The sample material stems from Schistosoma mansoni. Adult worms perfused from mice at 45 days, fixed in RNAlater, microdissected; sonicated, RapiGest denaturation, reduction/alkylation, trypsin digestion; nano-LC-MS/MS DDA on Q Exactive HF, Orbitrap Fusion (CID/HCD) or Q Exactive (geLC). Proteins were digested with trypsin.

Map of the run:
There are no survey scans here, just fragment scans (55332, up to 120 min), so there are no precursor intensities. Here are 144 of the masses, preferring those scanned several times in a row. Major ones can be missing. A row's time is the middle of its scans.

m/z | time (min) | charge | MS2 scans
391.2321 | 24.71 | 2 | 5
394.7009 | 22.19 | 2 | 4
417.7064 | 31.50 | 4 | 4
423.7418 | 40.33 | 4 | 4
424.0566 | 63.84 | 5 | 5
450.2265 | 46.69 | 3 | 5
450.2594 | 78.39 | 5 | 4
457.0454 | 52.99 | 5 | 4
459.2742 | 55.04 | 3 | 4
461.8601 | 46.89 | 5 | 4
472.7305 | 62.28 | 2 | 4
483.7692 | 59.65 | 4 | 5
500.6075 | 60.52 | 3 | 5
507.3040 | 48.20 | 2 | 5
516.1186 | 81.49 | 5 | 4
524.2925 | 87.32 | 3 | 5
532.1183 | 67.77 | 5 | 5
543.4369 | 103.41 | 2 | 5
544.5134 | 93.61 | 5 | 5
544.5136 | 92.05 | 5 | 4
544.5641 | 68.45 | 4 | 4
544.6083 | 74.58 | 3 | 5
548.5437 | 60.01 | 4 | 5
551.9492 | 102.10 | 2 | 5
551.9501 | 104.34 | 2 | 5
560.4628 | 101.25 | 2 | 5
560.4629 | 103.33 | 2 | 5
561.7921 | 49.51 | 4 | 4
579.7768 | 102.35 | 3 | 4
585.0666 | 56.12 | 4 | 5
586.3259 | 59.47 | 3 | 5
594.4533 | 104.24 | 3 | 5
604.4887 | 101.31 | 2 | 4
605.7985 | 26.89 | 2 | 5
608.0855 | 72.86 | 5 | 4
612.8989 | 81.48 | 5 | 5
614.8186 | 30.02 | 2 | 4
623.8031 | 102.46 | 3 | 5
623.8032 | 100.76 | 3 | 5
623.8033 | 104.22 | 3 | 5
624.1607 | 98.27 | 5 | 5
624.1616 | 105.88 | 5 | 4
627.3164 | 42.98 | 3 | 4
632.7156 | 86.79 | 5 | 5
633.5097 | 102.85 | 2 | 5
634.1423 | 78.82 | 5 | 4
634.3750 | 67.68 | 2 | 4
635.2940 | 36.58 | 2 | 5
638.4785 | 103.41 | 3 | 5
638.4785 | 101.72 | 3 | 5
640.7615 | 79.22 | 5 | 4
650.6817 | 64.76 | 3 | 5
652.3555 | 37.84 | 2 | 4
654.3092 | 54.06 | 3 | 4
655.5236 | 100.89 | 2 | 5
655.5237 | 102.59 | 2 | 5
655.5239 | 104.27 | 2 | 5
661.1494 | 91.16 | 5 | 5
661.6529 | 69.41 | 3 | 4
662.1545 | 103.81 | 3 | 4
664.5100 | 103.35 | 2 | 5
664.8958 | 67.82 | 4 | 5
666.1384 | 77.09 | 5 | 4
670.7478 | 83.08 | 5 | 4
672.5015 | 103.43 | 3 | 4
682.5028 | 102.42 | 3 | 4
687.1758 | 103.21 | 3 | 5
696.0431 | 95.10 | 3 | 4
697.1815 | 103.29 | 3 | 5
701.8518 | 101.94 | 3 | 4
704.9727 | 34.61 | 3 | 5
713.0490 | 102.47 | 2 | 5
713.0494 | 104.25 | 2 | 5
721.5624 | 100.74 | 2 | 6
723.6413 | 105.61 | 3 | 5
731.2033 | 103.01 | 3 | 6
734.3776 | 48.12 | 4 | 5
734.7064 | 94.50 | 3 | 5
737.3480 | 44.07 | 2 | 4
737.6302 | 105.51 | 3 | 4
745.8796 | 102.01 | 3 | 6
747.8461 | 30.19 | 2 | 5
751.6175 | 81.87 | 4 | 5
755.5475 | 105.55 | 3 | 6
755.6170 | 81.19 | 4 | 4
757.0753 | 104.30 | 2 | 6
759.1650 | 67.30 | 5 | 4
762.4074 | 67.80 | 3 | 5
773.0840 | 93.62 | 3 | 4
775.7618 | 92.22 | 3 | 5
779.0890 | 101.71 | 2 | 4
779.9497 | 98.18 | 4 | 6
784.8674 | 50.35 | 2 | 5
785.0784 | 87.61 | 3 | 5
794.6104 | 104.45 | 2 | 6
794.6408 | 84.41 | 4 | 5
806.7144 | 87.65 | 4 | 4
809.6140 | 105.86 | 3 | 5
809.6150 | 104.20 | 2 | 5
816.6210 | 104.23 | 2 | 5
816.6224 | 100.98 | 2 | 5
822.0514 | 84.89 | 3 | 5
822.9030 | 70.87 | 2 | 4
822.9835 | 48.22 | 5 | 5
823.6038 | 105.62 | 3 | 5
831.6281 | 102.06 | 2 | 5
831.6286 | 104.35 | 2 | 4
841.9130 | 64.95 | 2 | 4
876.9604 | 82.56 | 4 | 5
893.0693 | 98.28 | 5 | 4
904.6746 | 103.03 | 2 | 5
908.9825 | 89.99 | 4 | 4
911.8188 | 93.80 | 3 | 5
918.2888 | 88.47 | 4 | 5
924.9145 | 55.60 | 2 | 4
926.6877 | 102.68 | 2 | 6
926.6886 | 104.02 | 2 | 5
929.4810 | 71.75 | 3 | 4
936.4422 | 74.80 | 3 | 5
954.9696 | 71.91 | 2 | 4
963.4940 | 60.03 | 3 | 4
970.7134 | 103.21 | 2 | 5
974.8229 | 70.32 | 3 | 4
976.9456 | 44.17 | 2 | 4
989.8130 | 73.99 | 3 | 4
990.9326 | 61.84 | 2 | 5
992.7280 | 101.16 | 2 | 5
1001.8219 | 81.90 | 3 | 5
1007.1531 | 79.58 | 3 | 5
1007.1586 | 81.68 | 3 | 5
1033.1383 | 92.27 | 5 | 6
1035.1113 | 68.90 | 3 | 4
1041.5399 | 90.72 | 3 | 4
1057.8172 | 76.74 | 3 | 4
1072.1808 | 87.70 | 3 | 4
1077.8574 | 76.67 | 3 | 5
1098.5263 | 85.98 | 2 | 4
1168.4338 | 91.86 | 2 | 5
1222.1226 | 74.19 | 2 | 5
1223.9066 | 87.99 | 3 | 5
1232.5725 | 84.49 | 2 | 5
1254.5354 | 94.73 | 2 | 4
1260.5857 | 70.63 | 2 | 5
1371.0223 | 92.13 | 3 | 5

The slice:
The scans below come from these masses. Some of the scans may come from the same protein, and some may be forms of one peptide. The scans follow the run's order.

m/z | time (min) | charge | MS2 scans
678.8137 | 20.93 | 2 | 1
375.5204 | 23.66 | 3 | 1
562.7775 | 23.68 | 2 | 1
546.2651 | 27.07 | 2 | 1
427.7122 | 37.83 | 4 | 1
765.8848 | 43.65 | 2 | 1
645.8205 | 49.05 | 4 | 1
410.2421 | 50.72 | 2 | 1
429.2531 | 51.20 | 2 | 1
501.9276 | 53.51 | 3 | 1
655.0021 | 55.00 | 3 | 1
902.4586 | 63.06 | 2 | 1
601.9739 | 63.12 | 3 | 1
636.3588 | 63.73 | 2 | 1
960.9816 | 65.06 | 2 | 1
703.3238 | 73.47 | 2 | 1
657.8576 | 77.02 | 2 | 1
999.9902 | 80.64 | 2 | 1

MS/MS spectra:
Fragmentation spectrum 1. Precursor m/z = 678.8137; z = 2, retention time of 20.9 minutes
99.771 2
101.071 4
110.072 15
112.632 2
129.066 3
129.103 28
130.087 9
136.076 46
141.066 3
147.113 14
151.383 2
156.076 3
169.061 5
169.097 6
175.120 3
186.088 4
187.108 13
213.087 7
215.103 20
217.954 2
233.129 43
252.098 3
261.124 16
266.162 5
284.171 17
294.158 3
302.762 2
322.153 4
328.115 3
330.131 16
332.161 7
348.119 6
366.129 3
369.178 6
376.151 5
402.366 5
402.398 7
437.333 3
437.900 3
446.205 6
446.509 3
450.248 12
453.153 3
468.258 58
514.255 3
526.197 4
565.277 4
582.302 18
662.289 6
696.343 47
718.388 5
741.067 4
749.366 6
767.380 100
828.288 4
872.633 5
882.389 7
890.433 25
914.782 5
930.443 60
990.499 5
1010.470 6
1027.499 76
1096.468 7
Assignment: VDDPYANNPSHK - 99%
Peak identities:
* 147.113 = y1
* 284.171 = y2
* 468.258 = y4
* 582.302 = y5
* 696.343 = y6
* 767.380 = y7
* 930.443 = y8
* 1027.499 = y9
* 514.255 = y9^2
* 215.103 = b2
* 330.131 = b3
* 129.103 = y1-H2O
* 130.087 = y1-NH3
* 266.162 = y2-H2O
* 450.248 = y4-H2O
* 565.277 = y5-NH3
* 749.366 = y7-H2O
* 1010.470 = y9-NH3
* 187.108 = a2
* 186.088 = internal-AN
* 213.087 = internal-DP
* 233.129 = internal-PY-CO
* 261.124 = internal-PY
* 322.153 = internal-PSH
* 328.115 = internal-DDP
* 332.161 = internal-PYA
* 376.151 = internal-DPY
* 446.205 = internal-PYAN
* 110.072 = immonium H
* 136.076 = immonium Y

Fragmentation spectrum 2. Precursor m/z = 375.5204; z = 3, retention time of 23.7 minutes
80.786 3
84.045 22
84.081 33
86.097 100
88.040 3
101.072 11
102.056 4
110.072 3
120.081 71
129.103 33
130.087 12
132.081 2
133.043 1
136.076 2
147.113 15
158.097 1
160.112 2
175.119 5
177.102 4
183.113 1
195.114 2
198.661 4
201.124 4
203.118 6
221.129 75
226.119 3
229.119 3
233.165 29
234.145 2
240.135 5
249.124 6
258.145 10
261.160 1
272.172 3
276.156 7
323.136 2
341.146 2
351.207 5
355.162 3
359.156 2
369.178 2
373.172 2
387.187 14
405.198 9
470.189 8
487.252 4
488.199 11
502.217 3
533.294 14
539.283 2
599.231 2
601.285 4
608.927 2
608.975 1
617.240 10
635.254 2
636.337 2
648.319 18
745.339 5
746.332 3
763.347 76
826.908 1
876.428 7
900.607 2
Assignment: TFIDDKEEK - 99%
Peak identities:
* 147.113 = y1
* 276.156 = y2
* 405.198 = y3
* 533.294 = y4
* 648.319 = y5
* 763.347 = y6
* 876.428 = y7
* 249.124 = b2
* 129.103 = y1-H2O
* 130.087 = y1-NH3
* 258.145 = y2-H2O
* 387.187 = y3-H2O
* 745.339 = y6-H2O
* 373.172 = y6-H2O^2
* 221.129 = a2
* 201.124 = internal-ID-CO
* 229.119 = internal-ID
* 233.165 = internal-FI-CO
* 261.160 = internal-FI
* 359.156 = internal-DDK
* 488.199 = internal-DDKE
* 502.217 = internal-DKEE
* 84.045 = immonium E-H2O
* 84.081 = immonium K-NH3
* 86.097 = immonium L/I
* 88.040 = immonium D
* 102.056 = immonium E
* 120.081 = immonium F

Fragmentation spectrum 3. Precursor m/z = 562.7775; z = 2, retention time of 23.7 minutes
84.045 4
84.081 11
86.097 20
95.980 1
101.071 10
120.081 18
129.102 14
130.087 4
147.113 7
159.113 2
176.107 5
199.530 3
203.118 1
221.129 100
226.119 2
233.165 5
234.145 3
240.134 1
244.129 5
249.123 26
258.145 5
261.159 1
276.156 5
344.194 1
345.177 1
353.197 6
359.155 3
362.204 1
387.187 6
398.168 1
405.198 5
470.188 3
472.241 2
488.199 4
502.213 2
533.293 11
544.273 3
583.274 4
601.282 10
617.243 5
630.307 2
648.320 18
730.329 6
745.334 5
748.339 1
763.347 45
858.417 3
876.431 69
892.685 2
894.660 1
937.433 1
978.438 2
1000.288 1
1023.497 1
The same neutral mass as scan 2, at another charge and at about the same time. Recurring here: scan 2's b2, y1, y2, y3, y4, y5, y6 and y7.
Assignment: TFIDDKEEK - 99%
Peak identities:
* 147.113 = y1
* 276.156 = y2
* 405.198 = y3
* 533.293 = y4
* 648.320 = y5
* 763.347 = y6
* 876.431 = y7
* 1023.497 = y8
* 249.123 = b2
* 362.204 = b3
* 978.438 = b8
* 129.102 = y1-H2O
* 130.087 = y1-NH3
* 258.145 = y2-H2O
* 387.187 = y3-H2O
* 630.307 = y5-H2O
* 745.334 = y6-H2O
* 858.417 = y7-H2O
* 344.194 = b3-H2O
* 221.129 = a2
* 233.165 = internal-FI-CO
* 244.129 = internal-DK
* 261.159 = internal-FI
* 359.155 = internal-DDK
* 472.241 = internal-IDDK
* 488.199 = internal-DDKE
* 502.213 = internal-DKEE
* 84.045 = immonium E-H2O
* 84.081 = immonium K-NH3
* 86.097 = immonium L/I
* 120.081 = immonium F

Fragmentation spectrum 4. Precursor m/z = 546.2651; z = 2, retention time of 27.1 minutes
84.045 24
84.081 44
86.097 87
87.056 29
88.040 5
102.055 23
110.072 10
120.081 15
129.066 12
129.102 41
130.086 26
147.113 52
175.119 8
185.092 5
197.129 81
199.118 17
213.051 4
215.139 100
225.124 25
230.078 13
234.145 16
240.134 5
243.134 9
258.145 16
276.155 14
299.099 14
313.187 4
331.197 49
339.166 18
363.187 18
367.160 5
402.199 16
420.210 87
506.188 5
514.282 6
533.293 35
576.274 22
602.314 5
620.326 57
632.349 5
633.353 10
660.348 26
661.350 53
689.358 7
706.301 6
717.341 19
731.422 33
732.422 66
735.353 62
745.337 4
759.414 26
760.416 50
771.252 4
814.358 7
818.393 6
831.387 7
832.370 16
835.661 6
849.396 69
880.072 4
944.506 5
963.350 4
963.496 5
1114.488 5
Assignment: ELNDSLGSEK - 99%
Peak identities:
* 147.113 = y1
* 276.155 = y2
* 363.187 = y3
* 420.210 = y4
* 533.293 = y5
* 620.326 = y6
* 735.353 = y7
* 849.396 = y8
* 243.134 = b2
* 129.102 = y1-H2O
* 130.086 = y1-NH3
* 258.145 = y2-H2O
* 402.199 = y4-H2O
* 602.314 = y6-H2O
* 717.341 = y7-H2O
* 831.387 = y8-H2O
* 832.370 = y8-NH3
* 225.124 = b2-H2O
* 339.166 = b3-H2O
* 102.055 = a1
* 215.139 = a2
* 230.078 = internal-ND
* 84.045 = immonium E-H2O
* 84.081 = immonium K-NH3
* 86.097 = immonium L/I
* 87.056 = immonium N
* 88.040 = immonium D

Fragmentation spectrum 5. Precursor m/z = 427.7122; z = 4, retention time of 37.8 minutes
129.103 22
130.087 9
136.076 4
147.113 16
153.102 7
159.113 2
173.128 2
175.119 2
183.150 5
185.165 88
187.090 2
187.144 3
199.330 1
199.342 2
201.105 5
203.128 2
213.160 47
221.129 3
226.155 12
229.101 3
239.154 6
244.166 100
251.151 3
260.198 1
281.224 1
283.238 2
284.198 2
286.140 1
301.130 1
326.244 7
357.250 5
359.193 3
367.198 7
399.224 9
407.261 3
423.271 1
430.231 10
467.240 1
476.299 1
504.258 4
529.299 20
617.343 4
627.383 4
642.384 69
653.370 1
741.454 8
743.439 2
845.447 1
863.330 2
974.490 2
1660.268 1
Assignment: VPMM(ox)MKEEVLHYGK - 30% or VPM(ox)MMKEEVLHYGK - 30% or VPMMM(ox)KEEVLHYGK - 25%
Peak identities (best match):
* 147.113 = y1
* 367.198 = y3
* 504.258 = y4
* 617.343 = y5
* 845.447 = y7
* 974.490 = y8
* 129.103 = y1-H2O
* 130.087 = y1-NH3
* 136.076 = immonium Y

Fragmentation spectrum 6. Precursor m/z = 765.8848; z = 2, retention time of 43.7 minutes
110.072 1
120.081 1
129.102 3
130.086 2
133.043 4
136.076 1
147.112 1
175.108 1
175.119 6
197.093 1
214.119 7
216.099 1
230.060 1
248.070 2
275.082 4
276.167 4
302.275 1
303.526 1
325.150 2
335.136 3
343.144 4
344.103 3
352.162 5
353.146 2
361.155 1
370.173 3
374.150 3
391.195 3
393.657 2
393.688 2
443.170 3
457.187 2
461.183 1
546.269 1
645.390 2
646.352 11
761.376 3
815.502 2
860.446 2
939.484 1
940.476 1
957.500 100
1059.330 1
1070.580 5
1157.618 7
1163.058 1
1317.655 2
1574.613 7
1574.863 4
Assignment: VNC(cam)SIPVDQLETR - 99%
Peak identities:
* 175.119 = y1
* 276.167 = y2
* 646.352 = y5
* 761.376 = y6
* 860.446 = y7
* 957.500 = y8
* 1070.580 = y9
* 1157.618 = y10
* 1317.655 = y11
* 214.119 = b2
* 374.150 = b3
* 461.183 = b4
* 939.484 = y8-H2O
* 940.476 = y8-NH3
* 197.093 = b2-NH3
* 443.170 = b4-H2O
* 230.060 = internal-C(cam)S-H2O
* 248.070 = internal-C(cam)S
* 275.082 = internal-NC(cam)
* 343.144 = internal-C(cam)SI-H2O
* 361.155 = internal-C(cam)SI
* 133.043 = immonium C(cam)

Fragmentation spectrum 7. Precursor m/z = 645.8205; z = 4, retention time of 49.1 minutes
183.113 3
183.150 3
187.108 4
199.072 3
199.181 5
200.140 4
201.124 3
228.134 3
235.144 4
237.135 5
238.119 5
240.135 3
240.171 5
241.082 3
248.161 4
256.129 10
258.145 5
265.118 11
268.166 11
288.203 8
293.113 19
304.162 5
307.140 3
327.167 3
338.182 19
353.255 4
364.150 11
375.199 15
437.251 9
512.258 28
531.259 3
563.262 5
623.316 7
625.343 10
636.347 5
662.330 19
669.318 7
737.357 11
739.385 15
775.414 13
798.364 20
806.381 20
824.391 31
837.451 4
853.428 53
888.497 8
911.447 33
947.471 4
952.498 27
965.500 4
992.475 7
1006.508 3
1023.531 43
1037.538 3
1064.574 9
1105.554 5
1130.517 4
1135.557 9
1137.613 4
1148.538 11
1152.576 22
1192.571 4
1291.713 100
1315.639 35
Assignment: TVHVGENSPASSVYEAVNNLHAER - 90%
Peak identities:
* 304.162 = y2
* 375.199 = y3
* 512.258 = y4
* 625.343 = y5
* 739.385 = y6
* 853.428 = y7
* 952.498 = y8
* 1023.531 = y9
* 1152.576 = y10
* 1315.639 = y11
* 201.124 = b2
* 338.182 = b3
* 437.251 = b4
* 623.316 = b6
* 737.357 = b7
* 824.391 = b8
* 992.475 = b10
* 1006.508 = y9-NH3
* 1135.557 = y10-NH3
* 183.113 = b2-H2O
* 806.381 = b8-H2O
* 531.259 = b11-H2O^2
* 1148.538 = b12-H2O
* 187.108 = internal-SV
* 200.140 = internal-NL-CO
* 228.134 = internal-NL
* 237.135 = internal-VH
* 238.119 = internal-SPA-H2O
* 256.129 = internal-SPA
* 265.118 = internal-YE-CO
* 293.113 = internal-YE
* 364.150 = internal-YEA

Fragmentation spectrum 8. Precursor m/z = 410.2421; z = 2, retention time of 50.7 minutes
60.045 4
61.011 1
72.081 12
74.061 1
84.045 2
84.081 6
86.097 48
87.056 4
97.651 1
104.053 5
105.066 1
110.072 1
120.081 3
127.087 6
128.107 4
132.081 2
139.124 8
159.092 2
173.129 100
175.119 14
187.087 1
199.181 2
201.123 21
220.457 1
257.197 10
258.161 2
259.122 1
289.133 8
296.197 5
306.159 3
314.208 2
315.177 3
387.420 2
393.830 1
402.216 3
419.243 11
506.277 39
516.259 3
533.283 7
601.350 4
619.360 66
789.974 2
Assignment: SILSIMR - 99%
Peak identities:
* 175.119 = y1
* 306.159 = y2
* 419.243 = y3
* 506.277 = y4
* 619.360 = y5
* 201.123 = b2
* 314.208 = b3
* 289.133 = y2-NH3
* 402.216 = y3-NH3
* 601.350 = y5-H2O
* 296.197 = b3-H2O
* 60.045 = a1
* 173.129 = a2
* 86.097 = immonium L/I
* 104.053 = immonium M

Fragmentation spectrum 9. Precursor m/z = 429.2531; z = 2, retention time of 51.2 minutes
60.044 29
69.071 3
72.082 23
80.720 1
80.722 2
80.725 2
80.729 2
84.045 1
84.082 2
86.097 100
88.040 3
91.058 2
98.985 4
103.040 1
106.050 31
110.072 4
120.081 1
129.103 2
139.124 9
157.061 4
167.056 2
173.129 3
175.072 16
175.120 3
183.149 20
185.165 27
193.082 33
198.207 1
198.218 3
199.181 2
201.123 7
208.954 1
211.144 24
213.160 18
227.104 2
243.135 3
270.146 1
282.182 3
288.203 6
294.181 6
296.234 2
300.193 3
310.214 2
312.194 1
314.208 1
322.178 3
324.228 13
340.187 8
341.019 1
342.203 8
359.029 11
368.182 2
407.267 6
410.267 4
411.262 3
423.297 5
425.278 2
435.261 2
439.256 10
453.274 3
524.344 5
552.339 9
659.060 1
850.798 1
Assignment: VIEPIISS - 99%
Peak identities:
* 106.050 = y1
* 193.082 = y2
* 213.160 = b2
* 342.203 = b3
* 439.256 = b4
* 552.339 = b5
* 88.040 = y1-H2O
* 175.072 = y2-H2O
* 185.165 = a2
* 314.208 = a3
* 411.262 = a4
* 524.344 = a5
* 173.129 = internal-IS-CO
* 183.149 = internal-PI-CO
* 201.123 = internal-IS
* 211.144 = internal-PI
* 227.104 = internal-EP
* 243.135 = internal-IE
* 322.178 = internal-IEP-H2O
* 324.228 = internal-PII
* 340.187 = internal-IEP
* 453.274 = internal-IEPI
* 60.044 = immonium S
* 72.082 = immonium V
* 84.045 = immonium E-H2O
* 86.097 = immonium L/I

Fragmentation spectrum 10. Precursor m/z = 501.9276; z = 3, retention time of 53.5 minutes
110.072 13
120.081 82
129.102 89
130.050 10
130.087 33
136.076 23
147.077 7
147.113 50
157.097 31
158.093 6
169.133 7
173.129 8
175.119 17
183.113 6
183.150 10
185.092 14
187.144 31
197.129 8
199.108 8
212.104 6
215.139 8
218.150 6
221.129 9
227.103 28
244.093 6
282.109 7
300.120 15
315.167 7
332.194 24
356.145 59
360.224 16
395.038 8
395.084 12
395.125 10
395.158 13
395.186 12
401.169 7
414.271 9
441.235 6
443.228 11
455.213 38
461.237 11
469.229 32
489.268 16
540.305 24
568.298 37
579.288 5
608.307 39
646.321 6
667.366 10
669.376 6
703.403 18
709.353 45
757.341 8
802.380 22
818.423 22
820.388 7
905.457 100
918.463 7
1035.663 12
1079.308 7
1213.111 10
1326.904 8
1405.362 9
Assignment: VPEEIVQTFENAK - 99%
Peak identities:
* 147.113 = y1
* 218.150 = y2
* 332.194 = y3
* 461.237 = y4
* 608.307 = y5
* 709.353 = y6
* 197.129 = b2
* 455.213 = b4
* 568.298 = b5
* 667.366 = b6
* 129.102 = y1-H2O
* 130.087 = y1-NH3
* 315.167 = y3-NH3
* 443.228 = y4-H2O
* 820.388 = y7-NH3
* 918.463 = y8-H2O
* 169.133 = a2
* 540.305 = a5
* 356.145 = internal-PEE
* 469.229 = internal-PEEI
* 120.081 = immonium F

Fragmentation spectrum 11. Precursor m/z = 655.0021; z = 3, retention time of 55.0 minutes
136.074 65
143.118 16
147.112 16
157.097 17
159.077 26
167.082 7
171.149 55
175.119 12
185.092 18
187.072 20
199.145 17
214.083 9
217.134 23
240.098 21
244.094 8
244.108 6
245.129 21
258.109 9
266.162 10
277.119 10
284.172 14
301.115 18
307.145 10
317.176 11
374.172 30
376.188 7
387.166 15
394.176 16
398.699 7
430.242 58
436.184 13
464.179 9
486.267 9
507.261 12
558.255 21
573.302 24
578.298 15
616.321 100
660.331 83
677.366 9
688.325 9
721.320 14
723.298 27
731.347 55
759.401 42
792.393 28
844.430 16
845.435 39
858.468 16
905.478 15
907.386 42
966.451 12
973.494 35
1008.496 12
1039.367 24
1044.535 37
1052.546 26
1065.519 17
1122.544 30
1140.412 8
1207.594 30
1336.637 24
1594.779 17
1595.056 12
Assignment: VVPSPFEYADVVSSTTHK - 99%
Peak identities:
* 147.112 = y1
* 284.172 = y2
* 486.267 = y4
* 573.302 = y5
* 660.331 = y6
* 759.401 = y7
* 858.468 = y8
* 973.494 = y9
* 1044.535 = y10
* 1207.594 = y11
* 1336.637 = y12
* 199.145 = b2
* 266.162 = y2-H2O
* 171.149 = a2
* 374.172 = internal-PFE
* 558.255 = internal-PSPFE
* 721.320 = internal-PSPFEY
* 723.298 = internal-PFEYAD
* 136.074 = immonium Y

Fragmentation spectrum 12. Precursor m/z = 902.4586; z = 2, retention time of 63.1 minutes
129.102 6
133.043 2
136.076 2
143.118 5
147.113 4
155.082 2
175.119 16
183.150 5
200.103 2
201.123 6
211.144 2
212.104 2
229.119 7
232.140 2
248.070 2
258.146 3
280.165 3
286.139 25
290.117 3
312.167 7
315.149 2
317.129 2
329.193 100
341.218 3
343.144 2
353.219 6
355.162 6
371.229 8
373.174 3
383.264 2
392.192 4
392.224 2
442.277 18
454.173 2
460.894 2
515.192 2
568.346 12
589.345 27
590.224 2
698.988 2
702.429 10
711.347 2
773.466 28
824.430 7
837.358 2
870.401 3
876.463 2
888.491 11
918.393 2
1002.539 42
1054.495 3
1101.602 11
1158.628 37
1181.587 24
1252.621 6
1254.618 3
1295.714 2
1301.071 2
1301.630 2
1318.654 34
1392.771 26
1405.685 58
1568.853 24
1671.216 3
Assignment: IDGLSC(cam)GVNDAIFIPGR - 99%
Peak identities:
* 175.119 = y1
* 232.140 = y2
* 329.193 = y3
* 442.277 = y4
* 589.345 = y5
* 702.429 = y6
* 773.466 = y7
* 888.491 = y8
* 1002.539 = y9
* 1101.602 = y10
* 1158.628 = y11
* 1318.654 = y12
* 1405.685 = y13
* 229.119 = b2
* 286.139 = b3
* 312.167 = y3-NH3
* 1301.630 = y12-NH3
* 201.123 = a2
* 258.146 = a3
* 155.082 = internal-PG
* 183.150 = internal-IP-CO
* 211.144 = internal-IP
* 248.070 = internal-SC(cam)
* 317.129 = internal-C(cam)GV
* 373.174 = internal-DGLS
* 133.043 = immonium C(cam)

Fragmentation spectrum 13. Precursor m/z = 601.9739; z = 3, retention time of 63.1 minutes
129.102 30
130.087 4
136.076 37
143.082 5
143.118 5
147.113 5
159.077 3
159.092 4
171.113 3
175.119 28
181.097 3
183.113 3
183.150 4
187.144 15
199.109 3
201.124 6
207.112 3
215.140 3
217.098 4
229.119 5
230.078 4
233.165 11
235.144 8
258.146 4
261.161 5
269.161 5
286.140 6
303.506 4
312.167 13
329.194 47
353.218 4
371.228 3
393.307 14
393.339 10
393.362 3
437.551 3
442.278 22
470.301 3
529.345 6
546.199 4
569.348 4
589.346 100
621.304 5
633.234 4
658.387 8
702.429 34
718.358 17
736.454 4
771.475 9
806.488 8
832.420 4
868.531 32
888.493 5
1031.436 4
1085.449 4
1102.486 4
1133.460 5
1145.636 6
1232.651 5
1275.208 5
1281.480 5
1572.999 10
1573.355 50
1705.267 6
Same neutral mass as scan 12, in a different charge state and at about the same time. The peaks in common include that scan's b2, b3, y1, y3, y4, y5, y6 and y8.
Assignment: IDGLSC(cam)GVNDAIFIPGR - 99%
Peak identities:
* 175.119 = y1
* 329.194 = y3
* 442.278 = y4
* 589.346 = y5
* 702.429 = y6
* 888.493 = y8
* 229.119 = b2
* 286.140 = b3
* 1102.486 = b11
* 312.167 = y3-NH3
* 1085.449 = b11-NH3
* 201.124 = a2
* 258.146 = a3
* 143.118 = internal-GL-CO
* 171.113 = internal-GL
* 230.078 = internal-ND
* 233.165 = internal-IF-CO
* 261.161 = internal-IF
Probably co-isolated: FSTPLELLQR [z=2] - y4 529.345, y5 658.387, y6 771.475, y7 868.531

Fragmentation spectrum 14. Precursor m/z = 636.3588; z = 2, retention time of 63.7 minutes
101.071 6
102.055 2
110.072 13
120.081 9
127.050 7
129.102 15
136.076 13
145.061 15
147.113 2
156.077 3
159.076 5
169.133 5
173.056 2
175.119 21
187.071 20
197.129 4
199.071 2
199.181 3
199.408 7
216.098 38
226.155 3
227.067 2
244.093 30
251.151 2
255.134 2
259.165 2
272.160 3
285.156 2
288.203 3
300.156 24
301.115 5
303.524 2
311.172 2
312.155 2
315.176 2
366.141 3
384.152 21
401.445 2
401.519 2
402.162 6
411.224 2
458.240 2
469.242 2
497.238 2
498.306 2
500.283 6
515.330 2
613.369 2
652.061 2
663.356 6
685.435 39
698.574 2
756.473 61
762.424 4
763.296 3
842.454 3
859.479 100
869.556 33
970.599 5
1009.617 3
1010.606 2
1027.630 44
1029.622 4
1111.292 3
Assignment: GELIPVNFLNR - 98%
Peak identities:
* 175.119 = y1
* 663.356 = y5
* 762.424 = y6
* 859.479 = y7
* 187.071 = b2
* 300.156 = b3
* 842.454 = y7-NH3
* 159.076 = a2
* 272.160 = a3
* 311.172 = internal-PVN
* 458.240 = internal-PVNF
* 102.055 = immonium E
* 120.081 = immonium F

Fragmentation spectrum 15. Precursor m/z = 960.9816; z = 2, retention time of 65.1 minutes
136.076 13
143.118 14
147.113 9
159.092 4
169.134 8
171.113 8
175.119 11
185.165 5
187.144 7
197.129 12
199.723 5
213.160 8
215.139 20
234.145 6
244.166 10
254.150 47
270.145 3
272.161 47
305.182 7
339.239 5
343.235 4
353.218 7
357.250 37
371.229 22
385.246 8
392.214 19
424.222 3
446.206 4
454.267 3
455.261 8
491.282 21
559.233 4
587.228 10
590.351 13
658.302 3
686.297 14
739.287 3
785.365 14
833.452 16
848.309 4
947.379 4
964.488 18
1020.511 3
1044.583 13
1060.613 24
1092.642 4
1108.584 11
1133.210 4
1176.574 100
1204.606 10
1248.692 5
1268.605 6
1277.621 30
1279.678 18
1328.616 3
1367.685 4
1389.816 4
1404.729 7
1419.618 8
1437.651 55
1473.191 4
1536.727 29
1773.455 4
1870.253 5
Assignment: ITGIVC(cam)TPDMGWVVSASK - 99%
Peak identities:
* 147.113 = y1
* 234.145 = y2
* 305.182 = y3
* 392.214 = y4
* 491.282 = y5
* 590.351 = y6
* 833.452 = y8
* 964.488 = y9
* 1176.574 = y11
* 1277.621 = y12
* 1437.651 = y13
* 1536.727 = y14
* 215.139 = b2
* 272.161 = b3
* 385.246 = b4
* 197.129 = b2-H2O
* 254.150 = b3-H2O
* 187.144 = a2
* 244.166 = a3
* 357.250 = a4
* 143.118 = internal-GI-CO
* 171.113 = internal-GI
* 185.165 = internal-IV-CO
* 213.160 = internal-IV
* 371.229 = internal-TGIV
* 587.228 = internal-PDMGW
* 686.297 = internal-PDMGWV
* 159.092 = immonium W

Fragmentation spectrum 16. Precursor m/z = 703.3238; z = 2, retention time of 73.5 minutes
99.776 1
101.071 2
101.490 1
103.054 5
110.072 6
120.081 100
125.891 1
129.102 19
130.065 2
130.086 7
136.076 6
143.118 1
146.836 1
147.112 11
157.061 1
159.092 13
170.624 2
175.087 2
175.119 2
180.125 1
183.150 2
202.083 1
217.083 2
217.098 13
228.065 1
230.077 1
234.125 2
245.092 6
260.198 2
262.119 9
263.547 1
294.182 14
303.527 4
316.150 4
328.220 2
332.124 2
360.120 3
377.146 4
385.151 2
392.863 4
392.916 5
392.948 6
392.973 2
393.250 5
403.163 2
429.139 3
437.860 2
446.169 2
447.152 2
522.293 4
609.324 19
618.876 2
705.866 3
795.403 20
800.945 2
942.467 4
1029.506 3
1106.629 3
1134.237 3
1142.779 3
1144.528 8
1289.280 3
Assignment: FNDSFWSEVFK - 99%
Peak identities:
* 147.112 = y1
* 294.182 = y2
* 393.250 = y3
* 522.293 = y4
* 609.324 = y5
* 795.403 = y6
* 942.467 = y7
* 1029.506 = y8
* 1144.528 = y9
* 262.119 = b2
* 377.146 = b3
* 129.102 = y1-H2O
* 130.086 = y1-NH3
* 245.092 = b2-NH3
* 360.120 = b3-NH3
* 446.169 = b4-H2O
* 447.152 = b4-NH3
* 234.125 = a2
* 202.083 = internal-ND-CO
* 217.083 = internal-SE
* 230.077 = internal-ND
* 316.150 = internal-SEV
* 385.151 = internal-WSE-H2O
* 403.163 = internal-WSE
* 120.081 = immonium F
* 159.092 = immonium W

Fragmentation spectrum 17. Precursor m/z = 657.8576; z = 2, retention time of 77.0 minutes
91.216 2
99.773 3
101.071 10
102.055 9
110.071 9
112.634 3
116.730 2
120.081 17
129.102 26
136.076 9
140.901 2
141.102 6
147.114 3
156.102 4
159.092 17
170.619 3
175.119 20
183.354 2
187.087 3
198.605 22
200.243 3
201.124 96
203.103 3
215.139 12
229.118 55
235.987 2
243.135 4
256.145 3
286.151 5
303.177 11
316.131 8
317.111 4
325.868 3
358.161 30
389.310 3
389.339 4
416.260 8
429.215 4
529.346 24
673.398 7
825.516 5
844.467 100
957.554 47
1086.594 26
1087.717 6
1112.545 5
Assignment: DIELWELIQR - 99%
Peak identities:
* 175.119 = y1
* 303.177 = y2
* 416.260 = y3
* 529.346 = y4
* 844.467 = y6
* 957.554 = y7
* 1086.594 = y8
* 229.118 = b2
* 358.161 = b3
* 286.151 = y2-NH3
* 201.124 = a2
* 215.139 = internal-IE-CO
* 243.135 = internal-IE
* 316.131 = internal-WE
* 429.215 = internal-ELW
* 101.071 = immonium Q
* 102.055 = immonium E
* 159.092 = immonium W

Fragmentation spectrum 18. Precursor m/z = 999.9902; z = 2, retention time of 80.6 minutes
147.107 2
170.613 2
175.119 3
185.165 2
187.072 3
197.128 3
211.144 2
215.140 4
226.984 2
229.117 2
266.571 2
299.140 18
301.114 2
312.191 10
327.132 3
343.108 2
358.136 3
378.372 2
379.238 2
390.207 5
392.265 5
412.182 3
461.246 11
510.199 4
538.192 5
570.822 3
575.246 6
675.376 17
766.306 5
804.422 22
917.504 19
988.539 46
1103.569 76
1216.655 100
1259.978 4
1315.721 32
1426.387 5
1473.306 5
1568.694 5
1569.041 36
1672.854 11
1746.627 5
Assignment: YYGGNEVIDAIETLAQSR - 99%
Peak identities:
* 175.119 = y1
* 390.207 = y3
* 461.246 = y4
* 675.376 = y6
* 804.422 = y7
* 917.504 = y8
* 988.539 = y9
* 1103.569 = y10
* 1216.655 = y11
* 1315.721 = y12
* 1672.854 = y16
* 327.132 = b2
* 538.192 = b5-NH3
* 766.306 = b7-NH3
* 299.140 = a2
* 187.072 = internal-DA
* 197.128 = internal-TL-H2O
* 215.140 = internal-TL
* 229.117 = internal-EV
* 301.114 = internal-GNE
* 358.136 = internal-GGNE

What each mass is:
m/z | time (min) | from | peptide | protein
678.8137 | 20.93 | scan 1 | VDDPYANNPSHK | Serpin, putative (G4LYU6)
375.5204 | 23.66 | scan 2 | TFIDDKEEK | Serpin, putative (G4LYU6)
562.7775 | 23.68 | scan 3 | TFIDDKEEK | Serpin, putative (G4LYU6)
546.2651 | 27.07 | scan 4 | ELNDSLGSEK | Serpin, putative (G4LYU6)
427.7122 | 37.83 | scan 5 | VPMM(ox)MKEEVLHYGK (site uncertain) | Serpin, putative (G4LYU6)
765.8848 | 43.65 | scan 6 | VNC(cam)SIPVDQLETR | Serine hydroxymethyltransferase (G4V7S8)
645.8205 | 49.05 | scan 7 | TVHVGENSPASSVYEAVNNLHAER | Adenosine deaminase (A0A3Q0KEH2)
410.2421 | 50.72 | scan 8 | SILSIMR | Adenosine deaminase (A0A3Q0KEH2)
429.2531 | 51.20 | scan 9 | VIEPIISS | Serpin, putative (G4LYU6)
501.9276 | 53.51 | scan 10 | VPEEIVQTFENAK | Adenosine deaminase (A0A3Q0KEH2)
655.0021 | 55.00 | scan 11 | VVPSPFEYADVVSSTTHK | Serine hydroxymethyltransferase (G4V7S8)
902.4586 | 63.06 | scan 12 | IDGLSC(cam)GVNDAIFIPGR | Putative wd-repeat protein (A0A3Q0KGU6)
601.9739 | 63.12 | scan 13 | IDGLSC(cam)GVNDAIFIPGR | Putative wd-repeat protein (A0A3Q0KGU6)
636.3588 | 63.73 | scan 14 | GELIPVNFLNR | Serpin, putative (G4LYU6)
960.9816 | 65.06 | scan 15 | ITGIVC(cam)TPDMGWVVSASK | Putative wd-repeat protein (A0A3Q0KGU6)
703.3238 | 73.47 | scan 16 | FNDSFWSEVFK | EF-hand domain-containing protein (A0A5K4FCW1)
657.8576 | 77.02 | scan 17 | DIELWELIQR | Serine hydroxymethyltransferase (G4V7S8)
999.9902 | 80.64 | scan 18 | YYGGNEVIDAIETLAQSR | Serine hydroxymethyltransferase (G4V7S8)

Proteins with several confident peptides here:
- Scans 1, 2, 3, 4, 5, 9 and 14: 6 peptides of Serpin, putative (G4LYU6). These scans cover residues 9-20, 95-113, 143-153, 222-235 and 399-406 of its 406 residues.
- Scans 6, 11, 17 and 18: 4 peptides of Serine hydroxymethyltransferase (G4V7S8). These scans cover residues 37-46, 89-106, 254-271 and 295-307 of its 504 residues.
- Scans 7, 8 and 10: 3 peptides of Adenosine deaminase (A0A3Q0KEH2). These scans cover residues 137-143, 181-193 and 200-223 of its 348 residues.
- Scans 12, 13 and 15: 2 peptides of Putative wd-repeat protein (A0A3Q0KGU6). These scans cover residues 21-37 and 118-135 of its 421 residues.